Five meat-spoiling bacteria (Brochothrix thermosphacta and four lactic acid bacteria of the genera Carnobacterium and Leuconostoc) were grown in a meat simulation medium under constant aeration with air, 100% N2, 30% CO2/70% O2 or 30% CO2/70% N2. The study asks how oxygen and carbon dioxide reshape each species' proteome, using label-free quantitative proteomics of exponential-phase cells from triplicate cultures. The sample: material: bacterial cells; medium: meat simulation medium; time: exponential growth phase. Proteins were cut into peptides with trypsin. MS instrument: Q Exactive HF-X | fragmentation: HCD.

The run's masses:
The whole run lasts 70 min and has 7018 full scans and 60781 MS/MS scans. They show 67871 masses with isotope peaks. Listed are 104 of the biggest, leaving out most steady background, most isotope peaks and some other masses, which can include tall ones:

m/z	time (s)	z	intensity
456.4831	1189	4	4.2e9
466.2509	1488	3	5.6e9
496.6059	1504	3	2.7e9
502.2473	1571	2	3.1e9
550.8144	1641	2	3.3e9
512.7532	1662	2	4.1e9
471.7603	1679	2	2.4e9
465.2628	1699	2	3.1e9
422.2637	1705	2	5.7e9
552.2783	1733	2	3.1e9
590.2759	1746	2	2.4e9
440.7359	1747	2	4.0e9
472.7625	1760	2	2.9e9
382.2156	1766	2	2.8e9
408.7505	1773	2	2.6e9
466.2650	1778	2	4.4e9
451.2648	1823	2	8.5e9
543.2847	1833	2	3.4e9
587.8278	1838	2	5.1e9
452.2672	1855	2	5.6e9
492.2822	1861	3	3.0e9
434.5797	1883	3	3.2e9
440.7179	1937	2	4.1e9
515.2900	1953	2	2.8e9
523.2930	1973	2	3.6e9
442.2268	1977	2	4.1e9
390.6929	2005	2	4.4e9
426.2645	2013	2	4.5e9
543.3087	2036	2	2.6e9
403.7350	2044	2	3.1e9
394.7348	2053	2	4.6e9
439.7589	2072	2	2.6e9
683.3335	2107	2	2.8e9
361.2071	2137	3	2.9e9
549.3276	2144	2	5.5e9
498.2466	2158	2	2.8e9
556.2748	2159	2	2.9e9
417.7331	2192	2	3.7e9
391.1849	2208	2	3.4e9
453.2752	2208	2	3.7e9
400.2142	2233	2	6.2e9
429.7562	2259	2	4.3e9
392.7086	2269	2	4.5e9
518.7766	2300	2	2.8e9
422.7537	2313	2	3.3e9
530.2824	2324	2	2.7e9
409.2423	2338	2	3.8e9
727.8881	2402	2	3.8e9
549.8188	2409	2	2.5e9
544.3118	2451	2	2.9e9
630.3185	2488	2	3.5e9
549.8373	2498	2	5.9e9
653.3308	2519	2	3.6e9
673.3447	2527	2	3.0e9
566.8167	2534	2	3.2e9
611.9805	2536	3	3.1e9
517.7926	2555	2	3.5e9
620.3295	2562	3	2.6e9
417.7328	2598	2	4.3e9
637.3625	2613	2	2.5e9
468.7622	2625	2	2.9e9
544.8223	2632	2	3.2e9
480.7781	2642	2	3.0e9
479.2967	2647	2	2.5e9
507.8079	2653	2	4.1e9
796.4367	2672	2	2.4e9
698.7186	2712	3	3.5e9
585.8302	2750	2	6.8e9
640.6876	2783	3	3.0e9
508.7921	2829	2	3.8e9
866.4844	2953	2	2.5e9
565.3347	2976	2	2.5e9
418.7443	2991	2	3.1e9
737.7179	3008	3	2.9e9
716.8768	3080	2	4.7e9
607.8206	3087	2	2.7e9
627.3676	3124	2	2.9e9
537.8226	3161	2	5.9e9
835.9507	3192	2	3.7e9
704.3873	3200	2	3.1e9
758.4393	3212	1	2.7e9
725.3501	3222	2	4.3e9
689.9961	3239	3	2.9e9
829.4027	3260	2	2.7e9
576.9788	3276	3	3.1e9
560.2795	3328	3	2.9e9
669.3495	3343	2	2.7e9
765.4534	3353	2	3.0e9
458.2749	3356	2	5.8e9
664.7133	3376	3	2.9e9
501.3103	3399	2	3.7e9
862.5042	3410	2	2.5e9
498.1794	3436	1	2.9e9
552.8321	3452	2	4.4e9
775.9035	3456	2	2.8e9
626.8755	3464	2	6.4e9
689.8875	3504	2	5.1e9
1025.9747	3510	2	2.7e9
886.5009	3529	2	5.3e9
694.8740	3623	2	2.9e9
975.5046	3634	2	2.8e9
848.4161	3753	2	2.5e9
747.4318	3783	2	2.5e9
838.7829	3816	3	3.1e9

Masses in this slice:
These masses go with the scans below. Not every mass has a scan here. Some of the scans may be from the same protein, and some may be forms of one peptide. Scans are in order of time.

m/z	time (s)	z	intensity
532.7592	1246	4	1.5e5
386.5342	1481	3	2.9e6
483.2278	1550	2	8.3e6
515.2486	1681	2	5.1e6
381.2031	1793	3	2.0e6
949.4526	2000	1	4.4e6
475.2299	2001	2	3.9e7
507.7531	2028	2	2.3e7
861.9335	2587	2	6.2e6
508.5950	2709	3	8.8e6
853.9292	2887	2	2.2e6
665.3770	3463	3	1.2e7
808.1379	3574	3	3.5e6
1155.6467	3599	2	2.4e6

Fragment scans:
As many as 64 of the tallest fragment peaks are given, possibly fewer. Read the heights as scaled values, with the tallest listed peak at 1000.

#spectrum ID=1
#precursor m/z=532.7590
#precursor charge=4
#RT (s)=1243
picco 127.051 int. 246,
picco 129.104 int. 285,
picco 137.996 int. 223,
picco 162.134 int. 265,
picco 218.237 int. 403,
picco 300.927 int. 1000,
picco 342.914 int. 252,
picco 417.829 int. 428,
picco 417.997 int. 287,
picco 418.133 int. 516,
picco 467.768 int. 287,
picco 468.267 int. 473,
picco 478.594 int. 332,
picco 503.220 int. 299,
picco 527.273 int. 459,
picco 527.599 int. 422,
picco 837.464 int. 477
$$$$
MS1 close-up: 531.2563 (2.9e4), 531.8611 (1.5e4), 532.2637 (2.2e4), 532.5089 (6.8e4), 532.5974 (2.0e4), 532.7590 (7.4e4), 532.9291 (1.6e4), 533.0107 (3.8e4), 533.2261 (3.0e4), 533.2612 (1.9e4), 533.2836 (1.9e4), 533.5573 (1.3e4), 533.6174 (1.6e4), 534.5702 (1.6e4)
Identified fragments: no ion series assigned
Peptide call: unidentified

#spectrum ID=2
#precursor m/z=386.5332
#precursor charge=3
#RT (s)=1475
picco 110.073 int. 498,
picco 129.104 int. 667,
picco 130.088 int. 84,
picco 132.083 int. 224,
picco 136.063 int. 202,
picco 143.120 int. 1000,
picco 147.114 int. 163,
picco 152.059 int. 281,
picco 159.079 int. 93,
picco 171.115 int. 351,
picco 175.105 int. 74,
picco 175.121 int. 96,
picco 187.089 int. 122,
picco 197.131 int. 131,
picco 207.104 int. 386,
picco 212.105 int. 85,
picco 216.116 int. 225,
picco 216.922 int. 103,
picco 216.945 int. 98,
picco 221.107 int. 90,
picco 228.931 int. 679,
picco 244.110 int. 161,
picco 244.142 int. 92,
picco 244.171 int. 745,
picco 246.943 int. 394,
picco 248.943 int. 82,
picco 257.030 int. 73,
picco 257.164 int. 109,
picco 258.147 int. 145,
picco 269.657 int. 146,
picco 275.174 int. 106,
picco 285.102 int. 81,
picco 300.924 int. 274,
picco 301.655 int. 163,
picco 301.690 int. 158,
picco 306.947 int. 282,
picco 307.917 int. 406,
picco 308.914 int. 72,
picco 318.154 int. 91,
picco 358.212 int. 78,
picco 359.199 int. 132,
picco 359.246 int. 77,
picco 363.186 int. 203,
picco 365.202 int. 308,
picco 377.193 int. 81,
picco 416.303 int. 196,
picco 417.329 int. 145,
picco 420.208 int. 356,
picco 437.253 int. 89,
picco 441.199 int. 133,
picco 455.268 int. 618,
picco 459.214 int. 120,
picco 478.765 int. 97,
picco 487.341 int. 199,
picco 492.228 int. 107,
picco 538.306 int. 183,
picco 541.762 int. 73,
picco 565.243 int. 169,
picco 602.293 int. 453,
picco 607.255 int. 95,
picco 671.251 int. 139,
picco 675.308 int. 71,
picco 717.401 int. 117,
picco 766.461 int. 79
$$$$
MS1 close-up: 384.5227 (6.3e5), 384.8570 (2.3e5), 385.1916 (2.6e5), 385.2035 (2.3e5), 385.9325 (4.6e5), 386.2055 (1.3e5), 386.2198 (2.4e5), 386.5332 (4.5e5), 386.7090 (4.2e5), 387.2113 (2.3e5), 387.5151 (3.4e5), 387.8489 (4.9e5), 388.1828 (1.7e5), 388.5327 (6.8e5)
Identified fragments: 147.114 is y1; 416.303 is y3; 487.341 is y4; 244.171 is y4++; 301.690 is y5++; 717.401 is y6; 359.199 is y6++; 437.253 is y8++; 285.102 is b2; 441.199 is b4; 671.251 is b6; 129.104 is y1-H2O; 130.088 is y1-NH3; 221.107 is b2-CH4SO; 492.228 is b5-CH4SO; 607.255 is b6-CH4SO; 365.202 is p-CH4SO+++; 110.073 is imm(H)
Peptide call: HM(+15.99)GVDDALRK
Confidence: very high

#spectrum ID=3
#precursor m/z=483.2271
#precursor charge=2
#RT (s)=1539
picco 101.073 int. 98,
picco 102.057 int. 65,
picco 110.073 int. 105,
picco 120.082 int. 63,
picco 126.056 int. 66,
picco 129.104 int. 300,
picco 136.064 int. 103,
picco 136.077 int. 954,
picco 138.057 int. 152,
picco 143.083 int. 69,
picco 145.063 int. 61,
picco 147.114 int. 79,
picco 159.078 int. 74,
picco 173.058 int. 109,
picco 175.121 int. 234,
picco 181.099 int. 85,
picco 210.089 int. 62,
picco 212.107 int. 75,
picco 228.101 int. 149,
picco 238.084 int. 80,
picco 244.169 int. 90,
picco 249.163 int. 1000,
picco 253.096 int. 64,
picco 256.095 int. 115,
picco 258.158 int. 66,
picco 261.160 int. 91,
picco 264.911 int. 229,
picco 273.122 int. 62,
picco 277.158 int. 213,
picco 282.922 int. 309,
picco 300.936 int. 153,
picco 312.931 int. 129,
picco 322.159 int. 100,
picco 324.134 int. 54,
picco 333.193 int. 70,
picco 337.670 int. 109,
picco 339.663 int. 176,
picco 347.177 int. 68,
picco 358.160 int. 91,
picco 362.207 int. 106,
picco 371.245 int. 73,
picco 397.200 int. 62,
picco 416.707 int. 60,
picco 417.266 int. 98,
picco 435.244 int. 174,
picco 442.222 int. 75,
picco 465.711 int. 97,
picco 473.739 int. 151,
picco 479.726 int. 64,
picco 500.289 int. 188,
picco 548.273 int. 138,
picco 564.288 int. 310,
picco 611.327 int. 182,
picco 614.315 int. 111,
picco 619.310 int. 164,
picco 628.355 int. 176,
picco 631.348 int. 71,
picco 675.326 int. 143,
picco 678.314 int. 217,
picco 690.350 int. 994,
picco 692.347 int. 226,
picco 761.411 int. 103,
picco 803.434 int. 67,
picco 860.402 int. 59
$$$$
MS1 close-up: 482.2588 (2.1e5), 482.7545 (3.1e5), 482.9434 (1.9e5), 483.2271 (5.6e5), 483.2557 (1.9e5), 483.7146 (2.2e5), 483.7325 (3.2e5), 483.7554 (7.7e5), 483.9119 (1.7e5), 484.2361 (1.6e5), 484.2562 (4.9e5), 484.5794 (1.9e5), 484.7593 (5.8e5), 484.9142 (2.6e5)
Identified fragments: 175.121 is y1; 322.159 is y2; 435.244 is y3; 564.288 is y4; 692.347 is y5; 397.200 is y6++; 173.058 is b2; 258.158 is y2-CH4SO; 371.245 is y3-CH4SO; 500.289 is y4-CH4SO; 675.326 is y5-NH3; 337.670 is y5-H2O++; 416.707 is y7-H2O++; 256.095 is b3-H2O; 145.063 is a2; 101.073 is imm(Q); 102.057 is imm(E)
Peptide call: DGTQELM(+15.99)R
Confidence: very high
Probably co-isolated: YIAAADTNK [z=2] - 147.114 is y1; 261.160 is y2; 277.158 is b2; 362.207 is y3; 548.273 is y5; 619.310 is y6; 690.350 is y7; 803.434 is y8

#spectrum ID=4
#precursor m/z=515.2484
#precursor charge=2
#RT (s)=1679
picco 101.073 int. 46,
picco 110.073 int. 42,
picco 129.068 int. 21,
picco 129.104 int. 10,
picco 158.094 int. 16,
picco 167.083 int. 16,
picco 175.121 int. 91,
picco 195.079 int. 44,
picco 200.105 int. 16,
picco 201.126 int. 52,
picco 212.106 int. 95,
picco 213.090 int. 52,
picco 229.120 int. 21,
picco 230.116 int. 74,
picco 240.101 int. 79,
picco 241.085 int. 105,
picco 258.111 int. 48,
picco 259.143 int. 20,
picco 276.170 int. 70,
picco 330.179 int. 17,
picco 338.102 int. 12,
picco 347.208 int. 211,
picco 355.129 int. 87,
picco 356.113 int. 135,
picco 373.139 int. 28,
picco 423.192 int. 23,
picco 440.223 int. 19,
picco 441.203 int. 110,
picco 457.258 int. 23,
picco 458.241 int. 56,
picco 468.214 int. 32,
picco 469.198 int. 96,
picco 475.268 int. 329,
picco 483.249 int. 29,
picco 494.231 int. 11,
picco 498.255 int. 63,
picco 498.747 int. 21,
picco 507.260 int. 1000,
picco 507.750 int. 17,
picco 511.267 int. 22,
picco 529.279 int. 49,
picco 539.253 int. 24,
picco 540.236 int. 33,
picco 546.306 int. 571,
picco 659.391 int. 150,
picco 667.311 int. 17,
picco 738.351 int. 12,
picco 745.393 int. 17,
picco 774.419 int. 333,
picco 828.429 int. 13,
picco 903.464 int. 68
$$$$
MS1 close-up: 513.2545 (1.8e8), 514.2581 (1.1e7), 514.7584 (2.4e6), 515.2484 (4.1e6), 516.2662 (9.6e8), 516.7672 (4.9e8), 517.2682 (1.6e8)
Identified fragments: 175.121 is y1; 745.393 is y7; 158.094 is y1-NH3; 229.120 is y4-NH3++; 110.073 is imm(H)
Peptide call: HM(+15.99)GVDDALR
Confidence: high

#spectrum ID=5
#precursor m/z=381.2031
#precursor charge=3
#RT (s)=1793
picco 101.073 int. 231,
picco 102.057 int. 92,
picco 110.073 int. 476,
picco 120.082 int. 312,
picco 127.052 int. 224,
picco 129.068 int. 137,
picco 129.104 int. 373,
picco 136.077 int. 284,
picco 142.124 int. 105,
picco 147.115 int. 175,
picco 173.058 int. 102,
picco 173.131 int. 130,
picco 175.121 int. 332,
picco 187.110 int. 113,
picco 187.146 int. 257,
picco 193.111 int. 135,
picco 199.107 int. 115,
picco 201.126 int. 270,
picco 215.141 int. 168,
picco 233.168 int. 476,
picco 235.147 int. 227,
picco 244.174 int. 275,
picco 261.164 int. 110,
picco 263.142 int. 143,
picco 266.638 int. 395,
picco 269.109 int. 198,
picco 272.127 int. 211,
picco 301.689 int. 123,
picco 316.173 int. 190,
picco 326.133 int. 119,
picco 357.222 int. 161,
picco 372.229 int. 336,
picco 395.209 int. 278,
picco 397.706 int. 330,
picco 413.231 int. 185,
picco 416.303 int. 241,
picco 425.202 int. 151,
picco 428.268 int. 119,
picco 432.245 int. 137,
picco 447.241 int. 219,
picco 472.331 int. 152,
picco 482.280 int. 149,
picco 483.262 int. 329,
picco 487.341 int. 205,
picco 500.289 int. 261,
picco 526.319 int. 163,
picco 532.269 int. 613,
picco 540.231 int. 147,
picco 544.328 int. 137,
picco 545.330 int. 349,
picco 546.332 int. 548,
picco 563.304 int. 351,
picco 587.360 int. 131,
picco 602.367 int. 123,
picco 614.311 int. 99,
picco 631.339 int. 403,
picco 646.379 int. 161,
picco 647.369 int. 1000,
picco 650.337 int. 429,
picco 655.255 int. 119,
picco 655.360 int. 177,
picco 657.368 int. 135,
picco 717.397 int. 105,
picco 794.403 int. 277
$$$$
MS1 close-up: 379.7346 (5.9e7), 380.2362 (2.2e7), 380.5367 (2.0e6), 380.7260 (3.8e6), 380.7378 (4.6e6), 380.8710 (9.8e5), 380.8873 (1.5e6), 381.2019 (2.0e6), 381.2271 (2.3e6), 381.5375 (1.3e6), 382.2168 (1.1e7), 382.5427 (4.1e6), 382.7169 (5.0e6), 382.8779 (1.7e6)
Compared with scan 2, this peptide measures about 15.99 Da lighter. Recurring here: scan 2's y1, y3, y4, y4++, y5++ and y6. Shifted by that mass: scan 2's b2 to 269.109, b4 to 425.202, b6 to 655.255.
Identified fragments: 147.115 is y1; 416.303 is y3; 487.341 is y4; 244.174 is y4++; 602.367 is y5; 301.689 is y5++; 717.397 is y6; 269.109 is b2; 326.133 is b3; 425.202 is b4; 540.231 is b5; 655.255 is b6; 129.104 is y1-H2O; 110.073 is imm(H)
Peptide call: HMGVDDALRK
Confidence: very high

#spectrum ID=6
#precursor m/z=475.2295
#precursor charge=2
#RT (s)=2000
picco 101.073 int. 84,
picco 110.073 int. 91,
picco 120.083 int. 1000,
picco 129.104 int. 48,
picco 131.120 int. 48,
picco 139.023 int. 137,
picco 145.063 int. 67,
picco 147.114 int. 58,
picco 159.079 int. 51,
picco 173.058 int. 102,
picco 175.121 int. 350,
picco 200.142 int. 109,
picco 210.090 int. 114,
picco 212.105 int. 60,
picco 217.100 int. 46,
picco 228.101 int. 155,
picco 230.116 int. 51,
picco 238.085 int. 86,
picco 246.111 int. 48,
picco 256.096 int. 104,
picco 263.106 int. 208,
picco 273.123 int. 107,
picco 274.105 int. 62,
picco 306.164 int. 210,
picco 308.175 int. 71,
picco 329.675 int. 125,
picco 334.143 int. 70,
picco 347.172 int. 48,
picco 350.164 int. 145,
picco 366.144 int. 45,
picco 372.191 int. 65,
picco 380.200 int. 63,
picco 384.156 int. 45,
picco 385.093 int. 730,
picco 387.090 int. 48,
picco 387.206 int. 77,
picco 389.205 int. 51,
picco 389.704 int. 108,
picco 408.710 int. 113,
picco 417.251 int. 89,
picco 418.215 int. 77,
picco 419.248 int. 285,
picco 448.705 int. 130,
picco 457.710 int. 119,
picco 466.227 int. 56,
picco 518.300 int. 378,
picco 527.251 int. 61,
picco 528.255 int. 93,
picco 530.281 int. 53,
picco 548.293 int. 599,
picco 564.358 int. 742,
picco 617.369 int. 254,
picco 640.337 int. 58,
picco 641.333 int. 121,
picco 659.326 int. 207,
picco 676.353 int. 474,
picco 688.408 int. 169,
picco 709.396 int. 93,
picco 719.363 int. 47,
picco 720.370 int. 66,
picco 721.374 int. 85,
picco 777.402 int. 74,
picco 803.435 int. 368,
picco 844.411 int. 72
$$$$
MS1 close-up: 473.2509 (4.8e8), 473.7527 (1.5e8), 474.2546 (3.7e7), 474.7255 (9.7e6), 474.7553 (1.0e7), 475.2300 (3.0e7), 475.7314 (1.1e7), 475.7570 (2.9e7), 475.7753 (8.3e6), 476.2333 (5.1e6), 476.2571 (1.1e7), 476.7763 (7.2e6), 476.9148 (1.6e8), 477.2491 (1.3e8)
Relative to scan 3, this peptide measures about 16.00 Da lighter. Recurring here: scan 3's b2 and y1. Moved by the same mass, divided by the ion's charge: scan 3's y2 to 306.164, y3 to 419.248, y4 to 548.293, y5 to 676.353, y6++ to 389.205.
Identified fragments: 175.121 is y1; 306.164 is y2; 419.248 is y3; 548.293 is y4; 676.353 is y5; 777.402 is y6; 389.205 is y6++; 173.058 is b2; 274.105 is b3; 530.281 is y4-H2O; 659.326 is y5-NH3; 329.675 is y5-H2O++; 380.200 is y6-H2O++; 408.710 is y7-H2O++; 256.096 is b3-H2O; 384.156 is b4-H2O; 145.063 is a2; 246.111 is a3; 466.227 is p-H2O++; 101.073 is imm(Q)
Peptide call: DGTQELMR
Confidence: very high

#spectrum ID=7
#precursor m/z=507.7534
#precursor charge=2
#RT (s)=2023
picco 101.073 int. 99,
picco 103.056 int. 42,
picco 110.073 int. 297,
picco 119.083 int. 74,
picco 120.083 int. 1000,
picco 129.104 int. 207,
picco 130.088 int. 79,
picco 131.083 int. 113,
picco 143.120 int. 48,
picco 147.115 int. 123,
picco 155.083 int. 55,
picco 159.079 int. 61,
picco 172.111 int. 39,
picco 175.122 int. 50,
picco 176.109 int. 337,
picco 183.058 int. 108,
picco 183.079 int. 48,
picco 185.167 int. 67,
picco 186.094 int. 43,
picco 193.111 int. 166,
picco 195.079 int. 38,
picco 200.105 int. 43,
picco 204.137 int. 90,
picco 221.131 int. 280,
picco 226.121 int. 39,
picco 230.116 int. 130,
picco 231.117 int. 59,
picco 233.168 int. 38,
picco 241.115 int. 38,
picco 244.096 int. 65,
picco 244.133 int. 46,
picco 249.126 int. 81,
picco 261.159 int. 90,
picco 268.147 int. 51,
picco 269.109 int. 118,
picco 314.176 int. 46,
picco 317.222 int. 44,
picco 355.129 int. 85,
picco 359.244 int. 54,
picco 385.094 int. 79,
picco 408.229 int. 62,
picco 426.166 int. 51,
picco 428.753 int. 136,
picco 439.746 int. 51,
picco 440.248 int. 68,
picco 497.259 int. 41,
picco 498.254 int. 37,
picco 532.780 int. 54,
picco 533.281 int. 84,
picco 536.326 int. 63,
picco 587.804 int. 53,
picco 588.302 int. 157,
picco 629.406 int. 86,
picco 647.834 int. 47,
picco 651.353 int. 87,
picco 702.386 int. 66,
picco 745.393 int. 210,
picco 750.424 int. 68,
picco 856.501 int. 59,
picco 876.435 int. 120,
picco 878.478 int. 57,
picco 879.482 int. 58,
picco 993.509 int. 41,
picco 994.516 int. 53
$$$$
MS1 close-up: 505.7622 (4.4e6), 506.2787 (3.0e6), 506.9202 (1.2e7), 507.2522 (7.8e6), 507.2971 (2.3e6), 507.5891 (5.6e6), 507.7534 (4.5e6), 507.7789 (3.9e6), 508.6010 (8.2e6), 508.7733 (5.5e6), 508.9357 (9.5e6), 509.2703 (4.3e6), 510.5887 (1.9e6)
Identified fragments: 175.122 is y1; 359.244 is y3; 745.393 is y7; 876.435 is y8; 269.109 is b2; 241.115 is a2; 110.073 is imm(H)
Peptide call: HMGVDDALR at M+1
Confidence: low

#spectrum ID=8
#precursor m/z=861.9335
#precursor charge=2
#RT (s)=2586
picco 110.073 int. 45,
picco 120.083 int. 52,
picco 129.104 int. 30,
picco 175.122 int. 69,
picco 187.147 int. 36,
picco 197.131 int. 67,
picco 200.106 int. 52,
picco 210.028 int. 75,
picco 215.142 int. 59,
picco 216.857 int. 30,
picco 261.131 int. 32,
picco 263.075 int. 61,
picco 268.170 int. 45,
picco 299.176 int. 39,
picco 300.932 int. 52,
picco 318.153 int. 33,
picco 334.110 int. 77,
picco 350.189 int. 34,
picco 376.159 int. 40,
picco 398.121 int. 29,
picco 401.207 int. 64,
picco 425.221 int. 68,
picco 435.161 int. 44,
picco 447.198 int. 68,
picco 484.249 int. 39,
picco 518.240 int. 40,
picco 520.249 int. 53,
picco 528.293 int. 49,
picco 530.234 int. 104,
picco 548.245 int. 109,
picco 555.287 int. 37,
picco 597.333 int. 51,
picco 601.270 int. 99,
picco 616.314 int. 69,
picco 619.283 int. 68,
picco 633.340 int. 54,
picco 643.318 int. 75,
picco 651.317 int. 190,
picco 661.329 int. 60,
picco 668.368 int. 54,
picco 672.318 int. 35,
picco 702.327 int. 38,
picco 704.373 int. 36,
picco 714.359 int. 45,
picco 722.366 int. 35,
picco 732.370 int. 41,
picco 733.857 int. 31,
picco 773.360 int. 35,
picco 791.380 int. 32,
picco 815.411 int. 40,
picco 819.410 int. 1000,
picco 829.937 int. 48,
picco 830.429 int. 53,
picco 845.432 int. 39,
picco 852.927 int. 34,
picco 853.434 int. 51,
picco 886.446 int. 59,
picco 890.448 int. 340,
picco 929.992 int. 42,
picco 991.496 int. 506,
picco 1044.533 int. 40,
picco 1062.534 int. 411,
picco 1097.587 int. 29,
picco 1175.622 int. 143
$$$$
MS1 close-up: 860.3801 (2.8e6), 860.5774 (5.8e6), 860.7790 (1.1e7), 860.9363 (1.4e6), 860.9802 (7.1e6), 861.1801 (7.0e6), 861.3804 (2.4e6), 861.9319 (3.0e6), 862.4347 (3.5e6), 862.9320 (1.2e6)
Identified fragments: 175.122 is y1; 425.221 is y3; 651.317 is y5; 819.410 is y7; 890.448 is y8; 991.496 is y9; 1062.534 is y10; 1175.622 is y11; 215.142 is b2; 401.207 is b4; 548.245 is b5; 661.329 is b6; 732.370 is b7; 1044.533 is y10-H2O; 197.131 is b2-H2O; 268.170 is b3-H2O; 484.249 is b5-CH4SO; 530.234 is b5-H2O; 597.333 is b6-CH4SO; 643.318 is b6-H2O; 668.368 is b7-CH4SO; 714.359 is b7-H2O; 815.411 is b8-H2O; 886.446 is b9-H2O; 187.147 is a2; 520.249 is a5; 633.340 is a6; 704.373 is a7; 829.937 is p-CH4SO++; 852.927 is p-H2O++; 261.131 is internal M(+15.99)L; 263.075 is internal DM(+15.99); 334.110 is internal ADM(+15.99); 376.159 is internal DM(+15.99)L; 435.161 is internal TADM(+15.99); 447.198 is internal ADM(+15.99)L; 853.434 is p-H2O++ iso1
Peptide call: LTADM(+15.99)LATAPAPESYR
Confidence: very high

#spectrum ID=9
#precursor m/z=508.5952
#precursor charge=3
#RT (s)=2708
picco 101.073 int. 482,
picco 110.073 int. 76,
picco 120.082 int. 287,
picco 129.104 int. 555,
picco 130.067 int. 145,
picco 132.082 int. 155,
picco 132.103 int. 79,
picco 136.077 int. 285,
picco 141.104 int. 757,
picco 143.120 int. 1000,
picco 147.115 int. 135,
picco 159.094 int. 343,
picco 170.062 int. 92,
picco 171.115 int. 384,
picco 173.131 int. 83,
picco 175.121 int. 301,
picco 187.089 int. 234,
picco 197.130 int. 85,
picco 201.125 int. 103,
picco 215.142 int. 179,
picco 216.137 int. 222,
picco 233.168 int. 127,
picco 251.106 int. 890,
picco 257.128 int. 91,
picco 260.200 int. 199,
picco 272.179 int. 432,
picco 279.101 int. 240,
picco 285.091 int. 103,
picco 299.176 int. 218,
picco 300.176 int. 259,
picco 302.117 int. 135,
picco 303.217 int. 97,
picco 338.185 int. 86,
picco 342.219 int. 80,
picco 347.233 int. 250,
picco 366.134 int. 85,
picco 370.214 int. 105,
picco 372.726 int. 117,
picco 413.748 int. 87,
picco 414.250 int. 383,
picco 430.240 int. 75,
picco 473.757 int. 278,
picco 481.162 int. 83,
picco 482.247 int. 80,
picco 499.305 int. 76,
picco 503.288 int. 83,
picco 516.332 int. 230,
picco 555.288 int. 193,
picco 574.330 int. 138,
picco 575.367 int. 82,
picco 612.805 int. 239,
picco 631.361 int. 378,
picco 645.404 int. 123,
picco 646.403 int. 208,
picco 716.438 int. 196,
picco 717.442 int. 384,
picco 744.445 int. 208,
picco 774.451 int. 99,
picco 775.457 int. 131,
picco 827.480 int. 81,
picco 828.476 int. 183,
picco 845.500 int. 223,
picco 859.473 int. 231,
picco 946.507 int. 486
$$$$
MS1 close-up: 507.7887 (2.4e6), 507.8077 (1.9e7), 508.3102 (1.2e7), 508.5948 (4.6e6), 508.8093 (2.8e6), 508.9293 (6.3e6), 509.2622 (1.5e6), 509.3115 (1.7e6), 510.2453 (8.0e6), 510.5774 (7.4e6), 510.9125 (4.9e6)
Identified fragments: 147.115 is y1; 260.200 is y2; 555.288 is y9++; 612.805 is y10++; 300.176 is b2; 129.104 is y1-H2O; 272.179 is a2; 159.094 is imm(W)
Peptide call: LWDIEM(+15.99)MSIELK
Confidence: low
Other candidates: LWDIEMM(+15.99)SIELK [low]
These differ only in where the modification sits.
Probably co-isolated: GLQAANISKL [z=2] - 132.103 is y1; 171.115 is b2; 299.176 is b3; 347.233 is y3; 370.214 is b4; 645.404 is y6; 716.438 is y7

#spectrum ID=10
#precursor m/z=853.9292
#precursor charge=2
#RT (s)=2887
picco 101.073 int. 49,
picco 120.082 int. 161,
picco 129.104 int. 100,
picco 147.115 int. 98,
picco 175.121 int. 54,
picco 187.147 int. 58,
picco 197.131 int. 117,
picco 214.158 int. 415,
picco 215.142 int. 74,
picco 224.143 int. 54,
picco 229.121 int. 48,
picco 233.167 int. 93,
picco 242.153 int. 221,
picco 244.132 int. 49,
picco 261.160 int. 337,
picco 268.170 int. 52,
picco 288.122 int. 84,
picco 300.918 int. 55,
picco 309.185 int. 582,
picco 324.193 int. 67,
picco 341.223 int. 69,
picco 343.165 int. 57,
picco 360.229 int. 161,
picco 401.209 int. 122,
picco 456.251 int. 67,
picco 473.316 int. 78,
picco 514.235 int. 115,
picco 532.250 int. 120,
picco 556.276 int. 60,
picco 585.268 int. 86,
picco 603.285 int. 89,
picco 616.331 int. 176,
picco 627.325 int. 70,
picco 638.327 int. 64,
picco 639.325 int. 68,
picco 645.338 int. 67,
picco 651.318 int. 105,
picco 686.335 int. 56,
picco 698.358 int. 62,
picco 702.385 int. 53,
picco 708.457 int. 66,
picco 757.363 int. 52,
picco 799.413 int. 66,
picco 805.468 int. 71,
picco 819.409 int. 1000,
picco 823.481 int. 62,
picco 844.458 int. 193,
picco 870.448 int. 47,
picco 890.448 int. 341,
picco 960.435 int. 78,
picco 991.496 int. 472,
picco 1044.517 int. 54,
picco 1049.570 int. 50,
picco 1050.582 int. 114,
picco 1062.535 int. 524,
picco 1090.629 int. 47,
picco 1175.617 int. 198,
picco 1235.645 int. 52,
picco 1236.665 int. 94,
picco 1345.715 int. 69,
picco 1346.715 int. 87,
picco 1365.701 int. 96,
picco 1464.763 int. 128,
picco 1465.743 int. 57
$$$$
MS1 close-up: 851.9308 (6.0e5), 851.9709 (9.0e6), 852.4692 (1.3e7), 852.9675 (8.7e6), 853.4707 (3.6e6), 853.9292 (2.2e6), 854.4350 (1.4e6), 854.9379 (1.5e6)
Relative to scan 8, the neutral mass is about 16.01 Da lighter. The peaks in common include that scan's b4, y1, y5, y7, y8, y9, y10 and y11.
Identified fragments: 175.121 is y1; 651.318 is y5; 819.409 is y7; 890.448 is y8; 991.496 is y9; 1062.535 is y10; 1175.617 is y11; 215.142 is b2; 401.209 is b4; 532.250 is b5; 645.338 is b6; 1044.517 is y10-H2O; 197.131 is b2-H2O; 268.170 is b3-H2O; 514.235 is b5-H2O; 627.325 is b6-H2O; 698.358 is b7-H2O; 799.413 is b8-H2O; 870.448 is b9-H2O; 187.147 is a2; 244.132 is internal ATA; 288.122 is internal TAD
Peptide call: LTADMLATAPAPESYR
Confidence: high
Probably co-isolated: QIVENAGFEGSVIVNK [z=2] - 147.115 is y1; 242.153 is b2; 261.160 is y2; 341.223 is b3; 360.229 is y3; 473.316 is y4; 1049.570 is y10

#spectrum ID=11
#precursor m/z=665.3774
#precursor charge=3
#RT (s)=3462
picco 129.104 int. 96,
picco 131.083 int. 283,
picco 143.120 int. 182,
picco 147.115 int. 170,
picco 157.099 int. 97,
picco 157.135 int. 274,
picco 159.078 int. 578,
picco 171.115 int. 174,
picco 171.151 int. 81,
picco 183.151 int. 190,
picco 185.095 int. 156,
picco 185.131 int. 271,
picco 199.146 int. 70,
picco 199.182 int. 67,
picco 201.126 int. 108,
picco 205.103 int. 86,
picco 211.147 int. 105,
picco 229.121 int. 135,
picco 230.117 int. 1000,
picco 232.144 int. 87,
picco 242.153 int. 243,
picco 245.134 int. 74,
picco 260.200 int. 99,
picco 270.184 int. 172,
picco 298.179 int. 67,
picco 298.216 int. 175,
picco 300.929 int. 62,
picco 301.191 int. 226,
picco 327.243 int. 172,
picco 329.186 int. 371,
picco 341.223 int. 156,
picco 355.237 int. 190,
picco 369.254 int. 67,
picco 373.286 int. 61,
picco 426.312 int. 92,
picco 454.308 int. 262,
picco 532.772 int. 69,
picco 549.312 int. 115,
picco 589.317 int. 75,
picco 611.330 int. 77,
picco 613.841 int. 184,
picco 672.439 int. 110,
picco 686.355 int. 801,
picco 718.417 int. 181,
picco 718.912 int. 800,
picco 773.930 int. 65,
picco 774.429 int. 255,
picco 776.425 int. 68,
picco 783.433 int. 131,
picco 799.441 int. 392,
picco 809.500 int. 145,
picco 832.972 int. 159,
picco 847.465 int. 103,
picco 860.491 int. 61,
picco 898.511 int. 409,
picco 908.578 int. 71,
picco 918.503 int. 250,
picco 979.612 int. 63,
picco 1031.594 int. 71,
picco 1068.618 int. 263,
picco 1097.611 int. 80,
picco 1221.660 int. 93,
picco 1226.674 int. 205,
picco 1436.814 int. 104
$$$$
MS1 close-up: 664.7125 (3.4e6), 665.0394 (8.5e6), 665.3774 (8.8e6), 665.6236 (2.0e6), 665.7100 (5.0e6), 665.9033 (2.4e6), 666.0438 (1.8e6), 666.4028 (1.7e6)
Identified fragments: no ion series assigned
Peptide call: unassigned

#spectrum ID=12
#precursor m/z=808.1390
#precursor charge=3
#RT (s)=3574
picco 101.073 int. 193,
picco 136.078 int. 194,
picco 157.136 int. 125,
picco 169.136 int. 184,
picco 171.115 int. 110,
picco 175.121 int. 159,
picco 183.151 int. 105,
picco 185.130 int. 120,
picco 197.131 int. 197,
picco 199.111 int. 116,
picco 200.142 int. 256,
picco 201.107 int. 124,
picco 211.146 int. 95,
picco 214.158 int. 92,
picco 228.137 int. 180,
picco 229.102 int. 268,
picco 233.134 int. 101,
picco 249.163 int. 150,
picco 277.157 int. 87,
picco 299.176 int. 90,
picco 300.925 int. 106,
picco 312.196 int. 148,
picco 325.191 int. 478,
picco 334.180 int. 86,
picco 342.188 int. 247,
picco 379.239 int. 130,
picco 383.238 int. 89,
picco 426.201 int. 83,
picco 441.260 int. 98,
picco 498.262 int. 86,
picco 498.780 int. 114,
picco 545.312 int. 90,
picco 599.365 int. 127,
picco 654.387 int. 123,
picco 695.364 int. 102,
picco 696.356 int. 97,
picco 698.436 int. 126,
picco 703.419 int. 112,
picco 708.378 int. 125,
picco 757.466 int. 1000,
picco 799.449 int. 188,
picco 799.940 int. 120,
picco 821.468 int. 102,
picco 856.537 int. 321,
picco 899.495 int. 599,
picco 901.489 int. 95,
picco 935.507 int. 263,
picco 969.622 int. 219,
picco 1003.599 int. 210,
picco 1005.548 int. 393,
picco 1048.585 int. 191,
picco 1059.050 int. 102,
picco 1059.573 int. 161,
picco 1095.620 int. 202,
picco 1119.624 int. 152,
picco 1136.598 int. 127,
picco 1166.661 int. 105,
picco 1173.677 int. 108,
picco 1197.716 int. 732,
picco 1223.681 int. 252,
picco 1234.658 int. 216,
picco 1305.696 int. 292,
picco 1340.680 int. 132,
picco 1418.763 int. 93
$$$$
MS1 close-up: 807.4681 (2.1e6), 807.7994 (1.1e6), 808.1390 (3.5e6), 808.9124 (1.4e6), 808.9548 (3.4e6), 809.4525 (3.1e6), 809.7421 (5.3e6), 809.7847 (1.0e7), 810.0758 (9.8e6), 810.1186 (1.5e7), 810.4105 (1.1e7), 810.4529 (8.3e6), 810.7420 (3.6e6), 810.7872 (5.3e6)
Identified fragments: 175.121 is y1; 757.466 is y7; 379.239 is y7++; 856.537 is y8; 969.622 is y9; 1197.716 is y11; 599.365 is y11++; 899.495 is b9; 498.780 is b10++; 1095.620 is b11; 1223.681 is b12; 654.387 is y12-H2O++; 325.191 is internal PVQ; 342.188 is internal PMI; 441.260 is internal PMIV; 101.073 is imm(Q)
Peptide call: KEIAAESGLPVQPMIVPISALTR at M+2
Confidence: high

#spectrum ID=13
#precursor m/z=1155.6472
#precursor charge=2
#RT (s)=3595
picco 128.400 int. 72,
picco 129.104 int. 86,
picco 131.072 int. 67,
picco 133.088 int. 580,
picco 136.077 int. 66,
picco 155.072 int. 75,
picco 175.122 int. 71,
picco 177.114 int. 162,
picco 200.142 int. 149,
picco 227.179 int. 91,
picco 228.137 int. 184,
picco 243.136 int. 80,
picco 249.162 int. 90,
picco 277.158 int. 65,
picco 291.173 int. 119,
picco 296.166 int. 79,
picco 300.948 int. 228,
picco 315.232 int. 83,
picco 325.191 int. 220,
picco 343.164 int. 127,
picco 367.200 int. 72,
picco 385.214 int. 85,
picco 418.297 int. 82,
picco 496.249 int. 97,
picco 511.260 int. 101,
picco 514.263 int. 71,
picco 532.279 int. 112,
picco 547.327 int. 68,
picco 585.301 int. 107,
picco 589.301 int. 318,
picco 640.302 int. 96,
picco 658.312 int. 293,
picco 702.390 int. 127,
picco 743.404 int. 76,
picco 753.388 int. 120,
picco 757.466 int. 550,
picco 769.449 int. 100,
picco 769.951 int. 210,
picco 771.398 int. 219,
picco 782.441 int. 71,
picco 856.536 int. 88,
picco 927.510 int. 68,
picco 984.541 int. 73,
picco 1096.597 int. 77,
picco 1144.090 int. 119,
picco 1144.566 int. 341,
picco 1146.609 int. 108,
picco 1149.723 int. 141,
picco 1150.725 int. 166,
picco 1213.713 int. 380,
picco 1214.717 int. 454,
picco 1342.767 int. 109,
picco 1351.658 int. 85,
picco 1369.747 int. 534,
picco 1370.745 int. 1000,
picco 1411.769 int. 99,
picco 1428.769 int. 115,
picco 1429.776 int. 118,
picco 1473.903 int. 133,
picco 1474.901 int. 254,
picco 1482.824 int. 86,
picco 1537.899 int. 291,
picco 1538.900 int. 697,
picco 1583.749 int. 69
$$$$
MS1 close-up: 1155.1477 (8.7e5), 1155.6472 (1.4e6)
Identified fragments: 175.122 is y1; 547.327 is y5; 757.466 is y7; 856.536 is y8; 1213.713 is y11; 1537.899 is y14; 769.449 is y14++; 243.136 is b2; 385.214 is b4; 658.312 is b7; 771.398 is b8; 1473.903 is y14-CH4SO; 296.166 is b3-H2O; 367.200 is b4-H2O; 496.249 is b5-H2O; 640.302 is b7-H2O; 753.388 is b8-H2O; 743.404 is a8; 325.191 is internal PVQ; 769.951 is y14++ iso1; 1214.717 is y11 iso1; 1474.901 is y14-CH4SO iso1; 1538.900 is y14 iso1
Peptide call: EIAAESGLPVQPM(+15.99)IVPISALTR at M+2
Confidence: low
Other candidates: EIAAESGLPVQ(+0.98)PM(+15.99)IVPISALTR at M+1 [low]
The extra dalton could be deamidation or an isotope peak.

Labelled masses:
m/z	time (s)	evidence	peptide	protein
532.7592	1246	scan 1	no label	-
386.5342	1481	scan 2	HM(+15.99)GVDDALRK	obgE
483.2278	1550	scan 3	DGTQELM(+15.99)R	obgE
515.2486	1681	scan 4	HM(+15.99)GVDDALR	obgE
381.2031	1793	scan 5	HMGVDDALRK	obgE
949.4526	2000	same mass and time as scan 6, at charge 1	DGTQELMR	obgE
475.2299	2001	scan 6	DGTQELMR	obgE
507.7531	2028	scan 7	HMGVDDALR at M+1 (uncertain)	obgE, if the peptide is right
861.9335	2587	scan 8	LTADM(+15.99)LATAPAPESYR	obgE
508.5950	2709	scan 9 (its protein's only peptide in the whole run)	LWDIEM(+15.99)MSIELK (site uncertain)	YqgQ family protein (A0AAW8RC12) (rests on one peptide)
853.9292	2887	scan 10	LTADMLATAPAPESYR	obgE
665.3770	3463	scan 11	no label	-
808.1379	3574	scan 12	KEIAAESGLPVQPMIVPISALTR at M+2	obgE
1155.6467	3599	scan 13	EIAAESGLPVQPM(+15.99)IVPISALTR at M+2 (uncertain)	obgE

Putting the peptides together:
- Scans 2, 3, 4, 5, 6, 8, 10, 12 and 13: 6 peptides of GTPase Obg (obgE, A0ABS7V2V3). These scans cover residues 299-345 and 408-417 of its 439 residues. Scan 7 may belong here too.